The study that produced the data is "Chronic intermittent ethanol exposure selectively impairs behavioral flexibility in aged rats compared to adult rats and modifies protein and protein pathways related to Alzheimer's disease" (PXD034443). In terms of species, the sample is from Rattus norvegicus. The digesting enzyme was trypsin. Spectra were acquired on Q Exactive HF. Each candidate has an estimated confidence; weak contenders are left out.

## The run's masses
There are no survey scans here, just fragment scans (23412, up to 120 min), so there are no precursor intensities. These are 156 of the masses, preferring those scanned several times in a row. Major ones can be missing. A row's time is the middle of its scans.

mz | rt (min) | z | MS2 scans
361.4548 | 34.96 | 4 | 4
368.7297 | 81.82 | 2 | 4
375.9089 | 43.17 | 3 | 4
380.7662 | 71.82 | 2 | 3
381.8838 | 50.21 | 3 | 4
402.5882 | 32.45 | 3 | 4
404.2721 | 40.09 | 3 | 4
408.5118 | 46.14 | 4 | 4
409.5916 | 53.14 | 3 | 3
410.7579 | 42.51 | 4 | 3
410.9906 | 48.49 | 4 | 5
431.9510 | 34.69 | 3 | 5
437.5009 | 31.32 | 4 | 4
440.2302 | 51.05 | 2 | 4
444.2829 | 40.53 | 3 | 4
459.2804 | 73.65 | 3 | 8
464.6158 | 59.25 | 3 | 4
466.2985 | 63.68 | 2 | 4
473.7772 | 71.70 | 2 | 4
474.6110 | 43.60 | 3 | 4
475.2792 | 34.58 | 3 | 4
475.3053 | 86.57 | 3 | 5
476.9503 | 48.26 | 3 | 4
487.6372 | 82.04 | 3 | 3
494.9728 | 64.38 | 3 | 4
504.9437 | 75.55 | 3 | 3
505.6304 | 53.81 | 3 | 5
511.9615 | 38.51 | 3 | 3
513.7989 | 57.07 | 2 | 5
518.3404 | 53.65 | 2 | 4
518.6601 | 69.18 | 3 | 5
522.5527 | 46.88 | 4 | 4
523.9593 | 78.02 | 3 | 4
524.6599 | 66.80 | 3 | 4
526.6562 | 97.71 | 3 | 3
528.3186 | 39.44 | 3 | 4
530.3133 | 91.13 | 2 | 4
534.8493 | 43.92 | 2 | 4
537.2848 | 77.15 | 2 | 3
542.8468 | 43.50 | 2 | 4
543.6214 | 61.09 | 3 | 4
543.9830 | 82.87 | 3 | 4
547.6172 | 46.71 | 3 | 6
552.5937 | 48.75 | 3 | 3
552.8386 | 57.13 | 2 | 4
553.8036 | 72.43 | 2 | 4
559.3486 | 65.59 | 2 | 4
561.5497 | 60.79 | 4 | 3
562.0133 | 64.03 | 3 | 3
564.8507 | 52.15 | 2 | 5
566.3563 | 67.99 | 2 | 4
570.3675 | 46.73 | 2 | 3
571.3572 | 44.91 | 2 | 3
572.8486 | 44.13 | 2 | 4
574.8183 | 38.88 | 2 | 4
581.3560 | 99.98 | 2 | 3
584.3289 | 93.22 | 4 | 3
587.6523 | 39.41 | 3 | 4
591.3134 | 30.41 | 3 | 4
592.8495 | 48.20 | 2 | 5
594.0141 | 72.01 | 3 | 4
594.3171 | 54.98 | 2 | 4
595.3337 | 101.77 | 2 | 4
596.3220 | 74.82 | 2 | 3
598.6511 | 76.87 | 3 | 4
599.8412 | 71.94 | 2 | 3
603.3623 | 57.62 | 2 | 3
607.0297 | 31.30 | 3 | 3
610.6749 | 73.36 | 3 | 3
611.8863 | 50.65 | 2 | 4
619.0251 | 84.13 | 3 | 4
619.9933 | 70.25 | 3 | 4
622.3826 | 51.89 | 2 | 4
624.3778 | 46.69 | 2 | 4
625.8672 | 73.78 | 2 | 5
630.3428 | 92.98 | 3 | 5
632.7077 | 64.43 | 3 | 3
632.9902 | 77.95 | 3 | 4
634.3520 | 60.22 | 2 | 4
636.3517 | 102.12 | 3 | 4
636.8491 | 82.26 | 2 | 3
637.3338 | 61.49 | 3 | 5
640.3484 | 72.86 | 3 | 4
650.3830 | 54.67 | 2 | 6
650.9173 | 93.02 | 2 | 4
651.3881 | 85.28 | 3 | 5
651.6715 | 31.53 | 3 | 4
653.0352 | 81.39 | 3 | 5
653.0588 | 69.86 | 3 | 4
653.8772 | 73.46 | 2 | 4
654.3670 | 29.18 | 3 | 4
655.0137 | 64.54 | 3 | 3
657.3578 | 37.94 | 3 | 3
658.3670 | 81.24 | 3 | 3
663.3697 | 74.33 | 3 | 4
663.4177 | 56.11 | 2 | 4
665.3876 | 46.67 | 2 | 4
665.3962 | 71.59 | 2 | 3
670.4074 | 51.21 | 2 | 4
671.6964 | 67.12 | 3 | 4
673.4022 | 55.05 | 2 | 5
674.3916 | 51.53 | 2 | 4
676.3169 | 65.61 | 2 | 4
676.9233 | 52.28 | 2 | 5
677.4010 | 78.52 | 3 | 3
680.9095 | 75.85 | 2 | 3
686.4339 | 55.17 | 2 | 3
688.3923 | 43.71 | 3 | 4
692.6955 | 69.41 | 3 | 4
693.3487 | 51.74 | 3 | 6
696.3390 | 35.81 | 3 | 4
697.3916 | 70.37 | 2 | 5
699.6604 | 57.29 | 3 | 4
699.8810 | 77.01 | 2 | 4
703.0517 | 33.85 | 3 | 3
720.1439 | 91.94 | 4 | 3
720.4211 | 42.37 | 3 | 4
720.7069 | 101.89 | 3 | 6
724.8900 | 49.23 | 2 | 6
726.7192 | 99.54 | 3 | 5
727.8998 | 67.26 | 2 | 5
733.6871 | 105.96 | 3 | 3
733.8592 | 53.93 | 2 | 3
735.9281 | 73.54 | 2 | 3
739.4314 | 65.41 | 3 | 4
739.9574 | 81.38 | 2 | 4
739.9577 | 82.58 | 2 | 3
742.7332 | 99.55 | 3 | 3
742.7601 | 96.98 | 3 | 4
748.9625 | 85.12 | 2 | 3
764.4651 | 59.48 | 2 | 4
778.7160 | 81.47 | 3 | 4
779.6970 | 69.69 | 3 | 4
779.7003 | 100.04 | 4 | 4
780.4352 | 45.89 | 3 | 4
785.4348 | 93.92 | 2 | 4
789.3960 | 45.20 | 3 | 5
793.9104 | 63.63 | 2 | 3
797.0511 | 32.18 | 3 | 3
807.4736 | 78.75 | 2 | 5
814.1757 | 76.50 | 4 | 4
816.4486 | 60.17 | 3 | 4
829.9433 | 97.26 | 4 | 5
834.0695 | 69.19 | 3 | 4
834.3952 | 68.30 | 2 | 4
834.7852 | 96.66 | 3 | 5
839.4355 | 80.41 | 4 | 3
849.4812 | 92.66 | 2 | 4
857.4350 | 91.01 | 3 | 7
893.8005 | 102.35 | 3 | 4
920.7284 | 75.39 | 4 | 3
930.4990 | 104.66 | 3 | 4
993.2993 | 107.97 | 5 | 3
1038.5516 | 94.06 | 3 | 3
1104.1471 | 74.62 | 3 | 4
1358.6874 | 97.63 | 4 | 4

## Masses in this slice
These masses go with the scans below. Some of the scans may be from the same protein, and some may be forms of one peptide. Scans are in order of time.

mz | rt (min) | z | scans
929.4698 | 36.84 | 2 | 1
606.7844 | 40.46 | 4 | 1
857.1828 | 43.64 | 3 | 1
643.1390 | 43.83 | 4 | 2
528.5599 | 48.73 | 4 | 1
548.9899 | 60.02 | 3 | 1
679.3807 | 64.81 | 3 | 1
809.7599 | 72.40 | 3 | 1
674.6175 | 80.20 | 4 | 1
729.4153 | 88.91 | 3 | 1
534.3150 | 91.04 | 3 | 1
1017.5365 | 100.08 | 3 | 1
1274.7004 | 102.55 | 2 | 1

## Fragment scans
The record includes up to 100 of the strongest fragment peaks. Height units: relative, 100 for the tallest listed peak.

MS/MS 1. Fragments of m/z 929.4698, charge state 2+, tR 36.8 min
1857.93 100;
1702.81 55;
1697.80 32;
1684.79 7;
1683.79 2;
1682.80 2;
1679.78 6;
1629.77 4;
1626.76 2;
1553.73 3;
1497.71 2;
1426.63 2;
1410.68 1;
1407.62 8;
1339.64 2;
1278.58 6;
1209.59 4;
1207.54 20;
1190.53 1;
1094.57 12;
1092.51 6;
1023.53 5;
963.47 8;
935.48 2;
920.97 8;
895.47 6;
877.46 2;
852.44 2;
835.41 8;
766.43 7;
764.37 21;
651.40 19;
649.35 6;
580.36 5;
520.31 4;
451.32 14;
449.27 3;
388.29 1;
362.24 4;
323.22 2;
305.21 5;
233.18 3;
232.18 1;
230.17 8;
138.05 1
Fragment ions: 451.32 [y1]; 580.36 [y2]; 651.40 [y3]; 766.43 [y4]; 895.47 [y5]; 1023.53 [y6]; 1094.57 [y7]; 1209.59 [y8]; 362.24 [b1]; 449.27 [b2]; 520.31 [b3]; 649.35 [b4]; 764.37 [b5]; 835.41 [b6]; 963.47 [b7]; 1092.51 [b8]; 1207.54 [b9]; 1278.58 [b10]; 1407.62 [b11]; 877.46 [y5-18]; 935.48 [a7]; 920.97 [parent-17^2+]; 1857.93 [parent]; 305.21 [tag ion]
Candidate peptides:
1. [TMTpro]-GSAEDAQEDAEK[TMTpro] (confidence 99%)

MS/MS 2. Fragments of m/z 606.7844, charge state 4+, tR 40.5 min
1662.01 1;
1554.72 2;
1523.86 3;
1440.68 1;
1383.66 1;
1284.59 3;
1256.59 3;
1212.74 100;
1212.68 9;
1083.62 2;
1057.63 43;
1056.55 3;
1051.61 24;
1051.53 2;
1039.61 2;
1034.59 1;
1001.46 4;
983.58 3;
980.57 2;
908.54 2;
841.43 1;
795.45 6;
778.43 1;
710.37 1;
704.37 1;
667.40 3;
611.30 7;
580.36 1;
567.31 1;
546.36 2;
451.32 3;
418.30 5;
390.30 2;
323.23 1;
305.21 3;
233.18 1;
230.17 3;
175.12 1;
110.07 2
Fragment ions: 175.12 [y1]; 611.30 [y6]; 710.37 [y7]; 567.31 [b2]; 704.37 [b3]; 841.43 [b4]; 1001.46 [b5]; 1284.59 [b7]; 1383.66 [b8]; 1440.68 [b9]; 1554.72 [b10]; 1256.59 [a7]; 110.07 [immonium H]; 305.21 [tag ion]
Candidate peptides:
1. [TMTpro]-FDHHC[Carbamidomethyl]PWVGNC[Carbamidomethyl]VGAGNHR (confidence 90%)

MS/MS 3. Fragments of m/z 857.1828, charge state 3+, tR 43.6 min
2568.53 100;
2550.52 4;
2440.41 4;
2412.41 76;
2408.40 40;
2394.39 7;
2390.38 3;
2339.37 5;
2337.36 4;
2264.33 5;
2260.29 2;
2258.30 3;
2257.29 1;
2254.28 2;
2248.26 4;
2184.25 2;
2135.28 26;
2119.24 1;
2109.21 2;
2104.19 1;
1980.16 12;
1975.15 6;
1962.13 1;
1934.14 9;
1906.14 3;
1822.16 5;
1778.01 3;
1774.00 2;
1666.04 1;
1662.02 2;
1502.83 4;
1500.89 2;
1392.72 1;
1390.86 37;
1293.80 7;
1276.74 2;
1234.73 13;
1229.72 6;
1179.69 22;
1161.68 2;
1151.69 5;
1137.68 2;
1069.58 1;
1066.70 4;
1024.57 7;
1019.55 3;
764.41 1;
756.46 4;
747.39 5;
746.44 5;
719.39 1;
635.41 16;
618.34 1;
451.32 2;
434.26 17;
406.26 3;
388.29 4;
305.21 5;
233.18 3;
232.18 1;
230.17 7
Fragment ions: 451.32 [y1]; 635.41 [y3]; 1293.80 [y6]; 1390.86 [y7]; 434.26 [b1]; 618.34 [b3]; 747.39 [b4]; 1179.69 [b5]; 1276.74 [b6]; 1502.83 [b8]; 2119.24 [b11]; 1161.68 [b5-18]; 406.26 [a1]; 719.39 [a4]; 1151.69 [a5]; 746.44 [internal PSEK[TMTpro]]; 756.46 [internal EK[TMTpro]PP]; 305.21 [tag ion]
Candidate peptides:
1. [TMTpro]-EPSEK[TMTpro]PPEK[TMTpro]PSK[TMTpro] (confidence 99%)

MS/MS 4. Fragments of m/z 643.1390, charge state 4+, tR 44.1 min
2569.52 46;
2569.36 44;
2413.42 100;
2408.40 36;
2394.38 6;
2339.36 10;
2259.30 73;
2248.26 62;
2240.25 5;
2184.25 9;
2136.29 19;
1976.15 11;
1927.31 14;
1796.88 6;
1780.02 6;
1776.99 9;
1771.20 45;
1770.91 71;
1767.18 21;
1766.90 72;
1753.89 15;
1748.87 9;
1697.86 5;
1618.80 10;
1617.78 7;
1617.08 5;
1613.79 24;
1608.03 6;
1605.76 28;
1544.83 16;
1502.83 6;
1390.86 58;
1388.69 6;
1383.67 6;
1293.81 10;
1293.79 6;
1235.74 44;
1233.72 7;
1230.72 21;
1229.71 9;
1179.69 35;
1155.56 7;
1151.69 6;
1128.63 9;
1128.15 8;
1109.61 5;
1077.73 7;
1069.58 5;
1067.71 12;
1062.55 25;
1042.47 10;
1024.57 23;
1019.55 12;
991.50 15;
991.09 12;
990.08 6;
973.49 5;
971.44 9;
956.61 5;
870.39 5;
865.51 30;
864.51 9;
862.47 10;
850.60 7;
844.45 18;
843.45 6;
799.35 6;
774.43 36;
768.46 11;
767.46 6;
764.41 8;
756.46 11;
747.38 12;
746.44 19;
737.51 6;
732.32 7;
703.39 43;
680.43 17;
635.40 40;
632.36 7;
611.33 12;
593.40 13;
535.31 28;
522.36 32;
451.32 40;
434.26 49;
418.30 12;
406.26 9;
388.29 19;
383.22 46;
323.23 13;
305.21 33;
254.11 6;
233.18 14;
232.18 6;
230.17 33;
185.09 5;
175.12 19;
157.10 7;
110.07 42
Same neutral mass as scan 3, in a different charge state. Shared peaks include scan 3's b1, b4, b5, b8, y1, y3, y6 and y7.
Fragment ions: 451.32 [y1]; 635.40 [y3]; 1067.71 [y4]; 1293.81 [y6]; 1390.86 [y7]; 2136.29 [y11]; 434.26 [b1]; 747.38 [b4]; 1179.69 [b5]; 1502.83 [b8]; 406.26 [a1]; 1151.69 [a5]; 305.21 [tag ion]
Candidate peptides:
1. [TMTpro]-EPSEK[TMTpro]PPEK[TMTpro]PSK[TMTpro] (confidence 99%)

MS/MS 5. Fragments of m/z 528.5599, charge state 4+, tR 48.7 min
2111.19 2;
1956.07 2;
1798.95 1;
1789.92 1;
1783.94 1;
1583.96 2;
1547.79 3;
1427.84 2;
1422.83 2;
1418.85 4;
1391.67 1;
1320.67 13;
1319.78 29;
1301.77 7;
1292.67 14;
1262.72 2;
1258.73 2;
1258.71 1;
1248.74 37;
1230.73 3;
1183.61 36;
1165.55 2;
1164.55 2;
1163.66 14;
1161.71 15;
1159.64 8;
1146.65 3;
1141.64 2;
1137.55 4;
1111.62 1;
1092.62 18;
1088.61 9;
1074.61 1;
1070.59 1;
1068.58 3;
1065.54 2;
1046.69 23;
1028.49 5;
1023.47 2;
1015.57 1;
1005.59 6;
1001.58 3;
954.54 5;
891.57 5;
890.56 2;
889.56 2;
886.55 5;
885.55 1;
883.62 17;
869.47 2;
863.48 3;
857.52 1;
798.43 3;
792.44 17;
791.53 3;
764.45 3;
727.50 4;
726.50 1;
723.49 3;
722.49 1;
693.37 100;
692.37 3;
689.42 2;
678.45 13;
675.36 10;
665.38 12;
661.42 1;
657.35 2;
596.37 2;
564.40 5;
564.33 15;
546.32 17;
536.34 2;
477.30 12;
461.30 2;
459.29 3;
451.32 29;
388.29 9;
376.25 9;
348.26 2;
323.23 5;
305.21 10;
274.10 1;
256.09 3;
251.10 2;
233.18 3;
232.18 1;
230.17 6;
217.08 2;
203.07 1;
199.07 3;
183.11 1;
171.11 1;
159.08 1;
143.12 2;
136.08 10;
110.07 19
Fragment ions: 451.32 [y1]; 883.62 [y2]; 1046.69 [y3]; 1161.71 [y4]; 1248.74 [y5]; 1319.78 [y6]; 1418.85 [y7]; 376.25 [b1]; 477.30 [b2]; 564.33 [b3]; 693.37 [b4]; 792.44 [b5]; 863.48 [b6]; 1065.54 [b8]; 1230.73 [y5-18]; 1301.77 [y6-18]; 459.29 [b2-18]; 546.32 [b3-18]; 675.36 [b4-18]; 348.26 [a1]; 536.34 [a3]; 665.38 [a4]; 764.45 [a5]; 143.12 [internal VA-28]; 159.08 [internal AS]; 171.11 [internal VA]; 199.07 [internal SE-18]; 203.07 [internal SD]; 217.08 [internal SE]; 256.09 [internal ASD-18]; 274.10 [internal ASD]; 596.37 [internal YK[TMTpro]]; 798.43 [internal SDYK[TMTpro]]; 136.08 [immonium Y]; 305.21 [tag ion]
Candidate peptides:
1. [TMTpro]-ATSEVASDYK[TMTpro]K[TMTpro] (confidence 99%)

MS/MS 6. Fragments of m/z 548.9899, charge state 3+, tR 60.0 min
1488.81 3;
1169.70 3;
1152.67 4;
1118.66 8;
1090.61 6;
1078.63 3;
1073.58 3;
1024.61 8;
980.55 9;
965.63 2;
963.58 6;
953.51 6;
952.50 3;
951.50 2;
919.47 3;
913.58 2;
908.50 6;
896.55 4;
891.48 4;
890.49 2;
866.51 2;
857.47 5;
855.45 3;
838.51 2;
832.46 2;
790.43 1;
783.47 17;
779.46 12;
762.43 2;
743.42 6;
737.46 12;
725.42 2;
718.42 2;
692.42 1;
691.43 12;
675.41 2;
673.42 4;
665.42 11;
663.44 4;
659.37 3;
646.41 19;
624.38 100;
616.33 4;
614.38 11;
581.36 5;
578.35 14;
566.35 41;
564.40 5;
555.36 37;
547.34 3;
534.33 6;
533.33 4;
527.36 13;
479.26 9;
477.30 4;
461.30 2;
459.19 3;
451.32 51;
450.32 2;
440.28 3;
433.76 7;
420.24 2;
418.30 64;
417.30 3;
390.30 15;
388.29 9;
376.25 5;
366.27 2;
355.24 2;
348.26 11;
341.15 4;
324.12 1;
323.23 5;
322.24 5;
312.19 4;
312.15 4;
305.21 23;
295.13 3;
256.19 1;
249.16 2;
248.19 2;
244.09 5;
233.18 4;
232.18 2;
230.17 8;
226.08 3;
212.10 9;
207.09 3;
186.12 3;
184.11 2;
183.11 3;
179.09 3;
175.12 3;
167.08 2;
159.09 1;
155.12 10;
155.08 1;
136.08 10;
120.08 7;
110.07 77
Fragment ions: 451.32 [y1]; 566.35 [y2]; 665.42 [y3]; 779.46 [y4]; 908.50 [y5]; 1090.61 [y7]; 418.30 [b1]; 555.36 [b2]; 624.38 [b3]; 737.46 [b4]; 866.51 [b5]; 433.76 [b5^2+]; 980.55 [b6]; 762.43 [y4-17]; 890.49 [y5-18]; 891.48 [y5-17]; 1073.58 [y7-17]; 390.30 [a1]; 527.36 [a2]; 838.51 [a5]; 155.12 [internal S[Dehydrated]L-28]; 179.09 [internal HS[Dehydrated]-28]; 183.11 [internal S[Dehydrated]L]; 207.09 [internal HS[Dehydrated]]; 226.08 [internal EN-18]; 244.09 [internal EN]; 312.15 [internal S[Dehydrated]LE]; 110.07 [immonium H]; 305.21 [tag ion]
Candidate peptides:
1. [TMTpro]-IHS[Dehydrated]LENVDK[TMTpro] (confidence 90%)

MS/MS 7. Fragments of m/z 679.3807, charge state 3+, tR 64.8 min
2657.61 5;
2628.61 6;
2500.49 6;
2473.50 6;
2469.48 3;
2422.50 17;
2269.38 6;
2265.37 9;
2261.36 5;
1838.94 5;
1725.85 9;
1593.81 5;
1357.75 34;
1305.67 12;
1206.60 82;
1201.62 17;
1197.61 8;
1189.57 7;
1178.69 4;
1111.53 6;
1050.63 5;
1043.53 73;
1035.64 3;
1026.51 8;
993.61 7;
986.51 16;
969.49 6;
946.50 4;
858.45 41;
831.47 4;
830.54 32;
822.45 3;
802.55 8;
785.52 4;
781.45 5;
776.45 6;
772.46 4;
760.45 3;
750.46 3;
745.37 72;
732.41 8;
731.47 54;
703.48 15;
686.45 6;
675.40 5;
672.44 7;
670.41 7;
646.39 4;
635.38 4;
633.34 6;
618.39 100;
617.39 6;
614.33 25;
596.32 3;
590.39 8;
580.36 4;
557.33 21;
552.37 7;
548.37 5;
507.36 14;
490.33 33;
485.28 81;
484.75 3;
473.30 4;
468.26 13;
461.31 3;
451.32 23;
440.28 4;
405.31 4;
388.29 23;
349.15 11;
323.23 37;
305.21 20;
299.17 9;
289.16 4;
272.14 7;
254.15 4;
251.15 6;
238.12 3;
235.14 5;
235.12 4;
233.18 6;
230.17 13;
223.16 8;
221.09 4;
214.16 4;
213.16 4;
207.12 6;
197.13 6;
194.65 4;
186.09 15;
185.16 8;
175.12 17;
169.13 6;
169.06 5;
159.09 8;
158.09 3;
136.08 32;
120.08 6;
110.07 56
Fragment ions: 175.12 [y1]; 289.16 [y2]; 485.28 [y4]; 614.33 [y5]; 745.37 [y6]; 858.45 [y7]; 986.51 [y8]; 1043.53 [y9]; 1206.60 [y10]; 1305.67 [y11]; 490.33 [b2]; 618.39 [b3]; 731.47 [b4]; 830.54 [b5]; 993.61 [b6]; 1050.63 [b7]; 1178.69 [b8]; 646.39 [b9^2+]; 158.09 [y1-17]; 272.14 [y2-17]; 468.26 [y4-17]; 596.32 [y5-18]; 969.49 [y8-17]; 484.75 [y8-18^2+]; 1026.51 [y9-17]; 1189.57 [y10-17]; 473.30 [b2-17]; 405.31 [a1]; 590.39 [a3]; 703.48 [a4]; 802.55 [a5]; 169.13 [internal PV-28]; 185.16 [internal LV-28]; 186.09 [internal GQ]; 197.13 [internal PV]; 213.16 [internal LV]; 221.09 [internal YG]; 299.17 [internal GQL]; 349.15 [internal YGQ]; 136.08 [immonium Y]; 305.21 [tag ion]
Candidate peptides:
1. K[TMTpro]GQLVYGQLMEPVNR (confidence 85%)
2. [TMTpro]-KGQLVYGQLMEPVNR (confidence 10%)

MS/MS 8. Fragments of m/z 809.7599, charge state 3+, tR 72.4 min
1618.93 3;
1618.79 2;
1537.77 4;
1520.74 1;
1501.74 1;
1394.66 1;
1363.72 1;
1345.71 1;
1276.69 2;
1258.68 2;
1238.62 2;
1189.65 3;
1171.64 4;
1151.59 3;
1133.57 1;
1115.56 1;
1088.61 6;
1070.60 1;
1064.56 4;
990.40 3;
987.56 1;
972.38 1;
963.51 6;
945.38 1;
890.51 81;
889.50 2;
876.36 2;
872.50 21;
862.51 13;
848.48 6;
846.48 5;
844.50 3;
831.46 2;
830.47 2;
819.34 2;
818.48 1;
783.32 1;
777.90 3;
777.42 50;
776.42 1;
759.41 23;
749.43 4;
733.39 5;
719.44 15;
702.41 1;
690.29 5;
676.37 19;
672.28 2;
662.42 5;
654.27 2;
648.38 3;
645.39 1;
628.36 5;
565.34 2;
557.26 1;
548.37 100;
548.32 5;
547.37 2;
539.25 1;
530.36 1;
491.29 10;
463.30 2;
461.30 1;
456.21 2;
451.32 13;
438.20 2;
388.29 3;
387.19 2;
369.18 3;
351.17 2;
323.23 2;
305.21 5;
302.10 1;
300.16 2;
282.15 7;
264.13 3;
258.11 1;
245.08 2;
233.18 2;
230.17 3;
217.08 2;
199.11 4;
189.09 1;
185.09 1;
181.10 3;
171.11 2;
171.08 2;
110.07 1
Fragment ions: 451.32 [y1]; 548.37 [y2]; 662.42 [y3]; 719.44 [y4]; 848.48 [y5]; 963.51 [y6]; 1064.56 [y7]; 1151.59 [y8]; 1238.62 [y9]; 1537.77 [y12]; 491.29 [b1]; 548.32 [b2]; 676.37 [b3]; 777.42 [b4]; 890.51 [b5]; 987.56 [b6]; 1088.61 [b7]; 1189.65 [b8]; 1276.69 [b9]; 1363.72 [b10]; 530.36 [y2-18]; 645.39 [y3-17]; 702.41 [y4-17]; 830.47 [y5-18]; 831.46 [y5-17]; 1520.74 [y12-17]; 759.41 [b4-18]; 872.50 [b5-18]; 1070.60 [b7-18]; 1171.64 [b8-18]; 1258.68 [b9-18]; 1345.71 [b10-18]; 463.30 [a1]; 648.38 [a3]; 749.43 [a4]; 862.51 [a5]; 171.08 [internal TS-18]; 171.11 [internal PT-28]; 181.10 [internal PT-18]; 189.09 [internal TS]; 199.11 [internal PT]; 217.08 [internal TD]; 245.08 [internal DE]; 282.15 [internal PTT-18]; 300.16 [internal PTT]; 302.10 [internal DEG]; 387.19 [internal PTTS]; 305.21 [tag ion]
Candidate peptides:
1. [TMTpro]-WGQTLPTTSSTDEGNPK[TMTpro] (confidence 99%)

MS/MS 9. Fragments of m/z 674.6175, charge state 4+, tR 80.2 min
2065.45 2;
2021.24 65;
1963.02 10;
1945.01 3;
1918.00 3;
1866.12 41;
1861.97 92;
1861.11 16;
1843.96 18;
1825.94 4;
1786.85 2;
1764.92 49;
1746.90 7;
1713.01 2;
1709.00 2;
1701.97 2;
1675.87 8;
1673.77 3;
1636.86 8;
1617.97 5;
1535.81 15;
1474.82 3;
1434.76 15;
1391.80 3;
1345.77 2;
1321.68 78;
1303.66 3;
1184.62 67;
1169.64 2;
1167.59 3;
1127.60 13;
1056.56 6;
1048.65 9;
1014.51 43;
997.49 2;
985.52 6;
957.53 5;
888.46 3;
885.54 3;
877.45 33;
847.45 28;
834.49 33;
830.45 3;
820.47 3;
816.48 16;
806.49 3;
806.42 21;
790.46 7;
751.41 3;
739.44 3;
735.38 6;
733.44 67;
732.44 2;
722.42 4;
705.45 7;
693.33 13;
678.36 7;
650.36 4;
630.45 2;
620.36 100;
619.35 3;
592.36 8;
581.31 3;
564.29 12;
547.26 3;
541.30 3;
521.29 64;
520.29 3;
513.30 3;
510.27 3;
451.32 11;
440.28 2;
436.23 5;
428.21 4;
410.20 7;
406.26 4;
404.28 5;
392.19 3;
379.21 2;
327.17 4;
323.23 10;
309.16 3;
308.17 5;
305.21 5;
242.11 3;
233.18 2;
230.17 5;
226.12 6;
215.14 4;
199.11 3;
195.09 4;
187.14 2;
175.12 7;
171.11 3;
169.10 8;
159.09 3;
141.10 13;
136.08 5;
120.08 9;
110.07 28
Fragment ions: 175.12 [y1]; 379.21 [y3]; 436.23 [y4]; 564.29 [y5]; 693.33 [y6]; 806.42 [y7]; 877.45 [y8]; 1014.51 [y9]; 1127.60 [y10]; 1184.62 [y11]; 1321.68 [y12]; 1434.76 [y13]; 1535.81 [y14]; 1636.86 [y15]; 847.45 [y16^2+]; 1764.92 [y17]; 1861.97 [y18]; 1963.02 [y19]; 406.26 [b1]; 521.29 [b2]; 620.36 [b3]; 733.44 [b4]; 834.49 [b5]; 547.26 [y5-17]; 997.49 [y9-17]; 1167.59 [y11-17]; 1303.66 [y12-18]; 1675.87 [y16-18]; 1746.90 [y17-18]; 1843.96 [y18-18]; 1945.01 [y19-18]; 816.48 [b5-18]; 592.36 [a3]; 705.45 [a4]; 806.49 [a5]; 141.10 [internal PA-28]; 169.10 [internal PA]; 171.11 [internal GL]; 187.14 [internal LT-28]; 195.09 [internal HG]; 199.11 [internal TP]; 215.14 [internal LT]; 226.12 [internal PAG]; 308.17 [internal IHG]; 327.17 [internal TPAG]; 428.21 [internal LEQG]; 541.30 [internal PAGTTI]; 110.07 [immonium H]; 120.08 [immonium F]; 305.21 [tag ion]
Candidate peptides:
1. [TMTpro]-TDVLTPAGTTIHGLHALEQGGFR (confidence 99%)

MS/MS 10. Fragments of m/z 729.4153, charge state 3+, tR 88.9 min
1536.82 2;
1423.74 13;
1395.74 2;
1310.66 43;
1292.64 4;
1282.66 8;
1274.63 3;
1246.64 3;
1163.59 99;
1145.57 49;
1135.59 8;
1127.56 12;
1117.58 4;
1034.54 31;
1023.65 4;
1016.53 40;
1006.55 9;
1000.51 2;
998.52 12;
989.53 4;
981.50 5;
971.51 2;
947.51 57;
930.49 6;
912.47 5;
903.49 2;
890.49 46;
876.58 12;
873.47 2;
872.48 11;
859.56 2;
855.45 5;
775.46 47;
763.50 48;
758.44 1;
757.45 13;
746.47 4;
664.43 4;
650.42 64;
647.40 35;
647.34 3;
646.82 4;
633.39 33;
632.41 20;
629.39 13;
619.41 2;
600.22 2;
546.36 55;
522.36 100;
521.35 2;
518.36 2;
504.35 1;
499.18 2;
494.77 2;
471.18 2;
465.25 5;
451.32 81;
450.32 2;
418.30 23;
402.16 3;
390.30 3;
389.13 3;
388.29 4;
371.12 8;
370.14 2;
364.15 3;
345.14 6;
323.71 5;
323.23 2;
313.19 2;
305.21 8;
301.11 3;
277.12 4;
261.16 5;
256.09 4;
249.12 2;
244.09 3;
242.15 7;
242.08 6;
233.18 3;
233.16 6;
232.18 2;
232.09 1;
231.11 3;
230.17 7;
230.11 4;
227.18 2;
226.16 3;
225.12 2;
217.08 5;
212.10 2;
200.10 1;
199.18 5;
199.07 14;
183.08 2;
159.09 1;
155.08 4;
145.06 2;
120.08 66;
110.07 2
Fragment ions: 451.32 [y1]; 226.16 [y1^2+]; 522.36 [y2]; 650.42 [y3]; 763.50 [y4]; 876.58 [y5]; 1023.65 [y6]; 418.30 [b1]; 546.36 [b2]; 647.40 [b3]; 775.46 [b4]; 890.49 [b5]; 947.51 [b6]; 1034.54 [b7]; 1163.59 [b8]; 1310.66 [b9]; 1423.74 [b10]; 1536.82 [b11]; 504.35 [y2-18]; 632.41 [y3-18]; 633.39 [y3-17]; 746.47 [y4-17]; 859.56 [y5-17]; 629.39 [b3-18]; 757.45 [b4-18]; 872.48 [b5-18]; 873.47 [b5-17]; 930.49 [b6-17]; 1016.53 [b7-18]; 1145.57 [b8-18]; 1292.64 [b9-18]; 390.30 [a1]; 518.36 [a2]; 619.41 [a3]; 1006.55 [a7]; 1135.59 [a8]; 1282.66 [a9]; 1395.74 [a10]; 145.06 [internal GS]; 199.07 [internal SE-18]; 199.18 [internal LL-28]; 200.10 [internal QA]; 212.10 [internal QT-18]; 217.08 [internal SE]; 227.18 [internal LL]; 230.11 [internal QT]; 233.16 [internal FL-28]; 242.15 [internal LQ]; 244.09 [internal QD]; 249.12 [internal EF-28]; 261.16 [internal FL]; 277.12 [internal EF]; 301.11 [internal QDG]; 313.19 [internal LQA]; 345.14 [internal TQD]; 364.15 [internal SEF]; 389.13 [internal DGSE]; 402.16 [internal TQDG]; 120.08 [immonium F]; 305.21 [tag ion]
Candidate peptides:
1. [TMTpro]-LQTQDGSEFLLQAK[TMTpro] (confidence 99%)

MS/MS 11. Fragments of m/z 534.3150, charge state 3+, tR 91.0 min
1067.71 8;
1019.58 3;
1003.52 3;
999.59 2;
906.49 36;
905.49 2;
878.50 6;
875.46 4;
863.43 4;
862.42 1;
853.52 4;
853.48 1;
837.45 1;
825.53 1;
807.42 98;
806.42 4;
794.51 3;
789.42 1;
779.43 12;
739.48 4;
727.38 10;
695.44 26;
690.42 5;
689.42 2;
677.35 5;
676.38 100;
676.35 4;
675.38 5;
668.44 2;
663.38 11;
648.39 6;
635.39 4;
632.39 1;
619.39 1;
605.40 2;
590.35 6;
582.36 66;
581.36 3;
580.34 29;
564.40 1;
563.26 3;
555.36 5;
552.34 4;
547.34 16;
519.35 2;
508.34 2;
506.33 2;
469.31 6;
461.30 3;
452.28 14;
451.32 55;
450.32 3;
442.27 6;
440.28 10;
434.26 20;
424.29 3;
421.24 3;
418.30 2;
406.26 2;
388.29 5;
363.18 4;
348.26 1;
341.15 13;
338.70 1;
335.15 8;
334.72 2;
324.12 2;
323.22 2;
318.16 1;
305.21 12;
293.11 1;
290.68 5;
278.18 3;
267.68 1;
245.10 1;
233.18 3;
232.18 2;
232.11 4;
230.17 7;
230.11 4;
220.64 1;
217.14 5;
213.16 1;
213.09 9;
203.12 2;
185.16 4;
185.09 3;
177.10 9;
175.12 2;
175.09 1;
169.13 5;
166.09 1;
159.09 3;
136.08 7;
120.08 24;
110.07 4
Fragment ions: 451.32 [y1]; 582.36 [y2]; 695.44 [y3]; 794.51 [y4]; 434.26 [b1]; 547.34 [b2]; 676.38 [b3]; 807.42 [b4]; 906.49 [b5]; 1019.58 [b6]; 789.42 [b4-18]; 406.26 [a1]; 519.35 [a2]; 648.39 [a3]; 779.43 [a4]; 878.50 [a5]; 185.16 [internal VI-28]; 213.16 [internal VI]; 305.21 [tag ion]
Candidate peptides:
1. [TMTpro]-EIEMVIMK[TMTpro] (confidence 99%)

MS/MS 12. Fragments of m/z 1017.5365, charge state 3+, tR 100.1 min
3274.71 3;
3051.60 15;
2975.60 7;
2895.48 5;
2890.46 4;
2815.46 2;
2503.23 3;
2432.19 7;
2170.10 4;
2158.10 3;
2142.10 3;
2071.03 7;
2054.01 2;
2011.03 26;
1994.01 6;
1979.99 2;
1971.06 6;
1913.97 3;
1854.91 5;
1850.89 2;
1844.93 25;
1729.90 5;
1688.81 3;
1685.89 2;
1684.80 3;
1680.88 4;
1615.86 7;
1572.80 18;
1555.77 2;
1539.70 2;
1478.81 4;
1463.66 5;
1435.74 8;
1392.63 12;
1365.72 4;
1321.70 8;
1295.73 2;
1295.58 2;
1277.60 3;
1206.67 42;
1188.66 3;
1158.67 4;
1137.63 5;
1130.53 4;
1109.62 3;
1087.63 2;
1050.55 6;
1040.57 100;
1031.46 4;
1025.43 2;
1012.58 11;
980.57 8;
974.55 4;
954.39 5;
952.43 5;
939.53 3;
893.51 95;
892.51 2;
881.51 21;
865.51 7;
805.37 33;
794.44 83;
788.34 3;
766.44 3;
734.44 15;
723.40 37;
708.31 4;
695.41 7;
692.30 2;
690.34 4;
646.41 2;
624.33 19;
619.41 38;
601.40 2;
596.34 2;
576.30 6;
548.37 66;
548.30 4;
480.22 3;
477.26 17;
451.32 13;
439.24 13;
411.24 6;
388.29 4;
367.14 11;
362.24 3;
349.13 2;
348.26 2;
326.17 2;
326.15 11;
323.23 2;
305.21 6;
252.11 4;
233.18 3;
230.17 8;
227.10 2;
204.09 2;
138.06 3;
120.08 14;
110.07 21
Fragment ions: 451.32 [y1]; 548.37 [y2]; 619.41 [y3]; 734.44 [y4]; 881.51 [y5]; 980.57 [y6]; 1109.62 [y7]; 1206.67 [y8]; 1321.70 [y9]; 1435.74 [y10]; 1572.80 [y11]; 1685.89 [y12]; 1913.97 [y14]; 2011.03 [y15]; 2158.10 [y16]; 362.24 [b1]; 477.26 [b2]; 624.33 [b3]; 723.40 [b4]; 794.44 [b5]; 893.51 [b6]; 1040.57 [b7]; 1137.63 [b8]; 1365.72 [b10]; 1478.81 [b11]; 1615.86 [b12]; 1729.90 [b13]; 1844.93 [b14]; 2071.03 [b16]; 2170.10 [b17]; 2432.19 [b19]; 2503.23 [b20]; 601.40 [y3-18]; 1188.66 [y8-18]; 1555.77 [y11-17]; 1994.01 [y15-17]; 2054.01 [b16-17]; 596.34 [a3]; 695.41 [a4]; 766.44 [a5]; 865.51 [a6]; 1012.58 [a7]; 2142.10 [a17]; 227.10 [internal PE]; 252.11 [internal HN]; 326.15 [internal PPM]; 326.17 [internal PEV]; 367.14 [internal HND]; 439.24 [internal PPMI]; 480.22 [internal IHND]; 576.30 [internal PPMIH]; 690.34 [internal PPMIHN]; 708.31 [internal PMIHND]; 110.07 [immonium H]; 120.08 [immonium F]; 305.21 [tag ion]
Candidate peptides:
1. [TMTpro]-GDFVAVFPPMIHNDPEVFDAPK[TMTpro] (confidence 99%)

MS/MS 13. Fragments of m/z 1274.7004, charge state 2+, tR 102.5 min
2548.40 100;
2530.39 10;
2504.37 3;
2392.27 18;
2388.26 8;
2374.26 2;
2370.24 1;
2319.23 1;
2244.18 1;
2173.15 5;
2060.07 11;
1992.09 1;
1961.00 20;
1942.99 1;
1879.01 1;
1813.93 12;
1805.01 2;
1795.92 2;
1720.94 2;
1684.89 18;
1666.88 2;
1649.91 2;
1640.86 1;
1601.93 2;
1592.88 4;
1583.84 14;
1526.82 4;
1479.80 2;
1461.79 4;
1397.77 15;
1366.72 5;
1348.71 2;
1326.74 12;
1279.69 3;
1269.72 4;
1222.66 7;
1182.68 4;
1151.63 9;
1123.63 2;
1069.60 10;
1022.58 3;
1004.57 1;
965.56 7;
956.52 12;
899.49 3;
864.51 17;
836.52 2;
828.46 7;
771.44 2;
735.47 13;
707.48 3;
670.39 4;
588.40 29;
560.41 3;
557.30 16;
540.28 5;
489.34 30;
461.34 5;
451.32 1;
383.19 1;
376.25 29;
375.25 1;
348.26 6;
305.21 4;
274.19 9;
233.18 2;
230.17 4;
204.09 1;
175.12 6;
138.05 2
Fragment ions: 175.12 [y1]; 274.19 [y2]; 557.30 [y5]; 670.39 [y6]; 771.44 [y7]; 828.46 [y8]; 899.49 [y9]; 956.52 [y10]; 1069.60 [y11]; 1182.68 [y12]; 1269.72 [y13]; 1326.74 [y14]; 1397.77 [y15]; 1526.82 [y16]; 1583.84 [y17]; 1684.89 [y18]; 1813.93 [y19]; 1961.00 [y20]; 2060.07 [y21]; 2173.15 [y22]; 376.25 [b1]; 489.34 [b2]; 588.40 [b3]; 735.47 [b4]; 864.51 [b5]; 965.56 [b6]; 1022.58 [b7]; 1151.63 [b8]; 1222.66 [b9]; 1279.69 [b10]; 1366.72 [b11]; 1479.80 [b12]; 1592.88 [b13]; 1649.91 [b14]; 1720.94 [b15]; 1879.01 [b17]; 1992.09 [b18]; 540.28 [y5-17]; 1666.88 [y18-18]; 1795.92 [y19-18]; 1942.99 [y20-18]; 1004.57 [b7-18]; 1348.71 [b11-18]; 1461.79 [b12-18]; 348.26 [a1]; 461.34 [a2]; 560.41 [a3]; 707.48 [a4]; 836.52 [a5]; 1123.63 [a8]; 2548.40 [parent]; 383.19 [internal PGEV]; 305.21 [tag ion]
Candidate peptides:
1. [TMTpro]-AIVFETGEAGSILGAGTLPGEVR (confidence 99%)

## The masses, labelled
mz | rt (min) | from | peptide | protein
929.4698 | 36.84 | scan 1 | [TMTpro]-GSAEDAQEDAEK[TMTpro] | Clec16a
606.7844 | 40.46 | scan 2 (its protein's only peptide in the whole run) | [TMTpro]-FDHHC[Carbamidomethyl]PWVGNC[Carbamidomethyl]VGAGNHR | Zdhhc17 (rests on one peptide)
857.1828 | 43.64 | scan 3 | [TMTpro]-EPSEK[TMTpro]PPEK[TMTpro]PSK[TMTpro] | Map1a
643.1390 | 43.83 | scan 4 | [TMTpro]-EPSEK[TMTpro]PPEK[TMTpro]PSK[TMTpro] | Map1a
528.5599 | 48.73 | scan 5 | [TMTpro]-ATSEVASDYK[TMTpro]K[TMTpro] | Sptbn4
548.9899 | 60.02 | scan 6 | [TMTpro]-IHS[Dehydrated]LENVDK[TMTpro] | Sptbn4
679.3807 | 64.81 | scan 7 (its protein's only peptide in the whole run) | K[TMTpro]GQLVYGQLMEPVNR (site uncertain) | Fam171b (rests on one peptide)
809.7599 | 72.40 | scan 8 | [TMTpro]-WGQTLPTTSSTDEGNPK[TMTpro] | Sptbn4
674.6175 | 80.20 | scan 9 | [TMTpro]-TDVLTPAGTTIHGLHALEQGGFR | Pycr3
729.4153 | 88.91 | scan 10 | [TMTpro]-LQTQDGSEFLLQAK[TMTpro] | Sptbn4
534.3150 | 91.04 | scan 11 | [TMTpro]-EIEMVIMK[TMTpro] | Clec16a
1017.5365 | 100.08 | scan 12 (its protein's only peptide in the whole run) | [TMTpro]-GDFVAVFPPMIHNDPEVFDAPK[TMTpro] | Cyp7b1 (rests on one peptide)
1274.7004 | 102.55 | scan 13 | [TMTpro]-AIVFETGEAGSILGAGTLPGEVR | a variant or close relative of Map1a

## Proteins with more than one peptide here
- Scans 1 and 11: 2 peptides of C-type lectin domain containing 16A (Clec16a, A0A8I5ZW56). These scans cover residues 403-414 and 433-440 of its 1060 residues.
- Scans 3, 4 and 13: 2 peptides of Microtubule-associated protein 1A (Map1a, P34926) or of its close relatives.
- Scans 5, 6, 8 and 10: 4 peptides of Spectrin, beta, non-erythrocytic 4 (Sptbn4, A0A0G2K677). These scans cover residues 166-174, 2525-2535, 2542-2555 and 2580-2596 of its 2609 residues.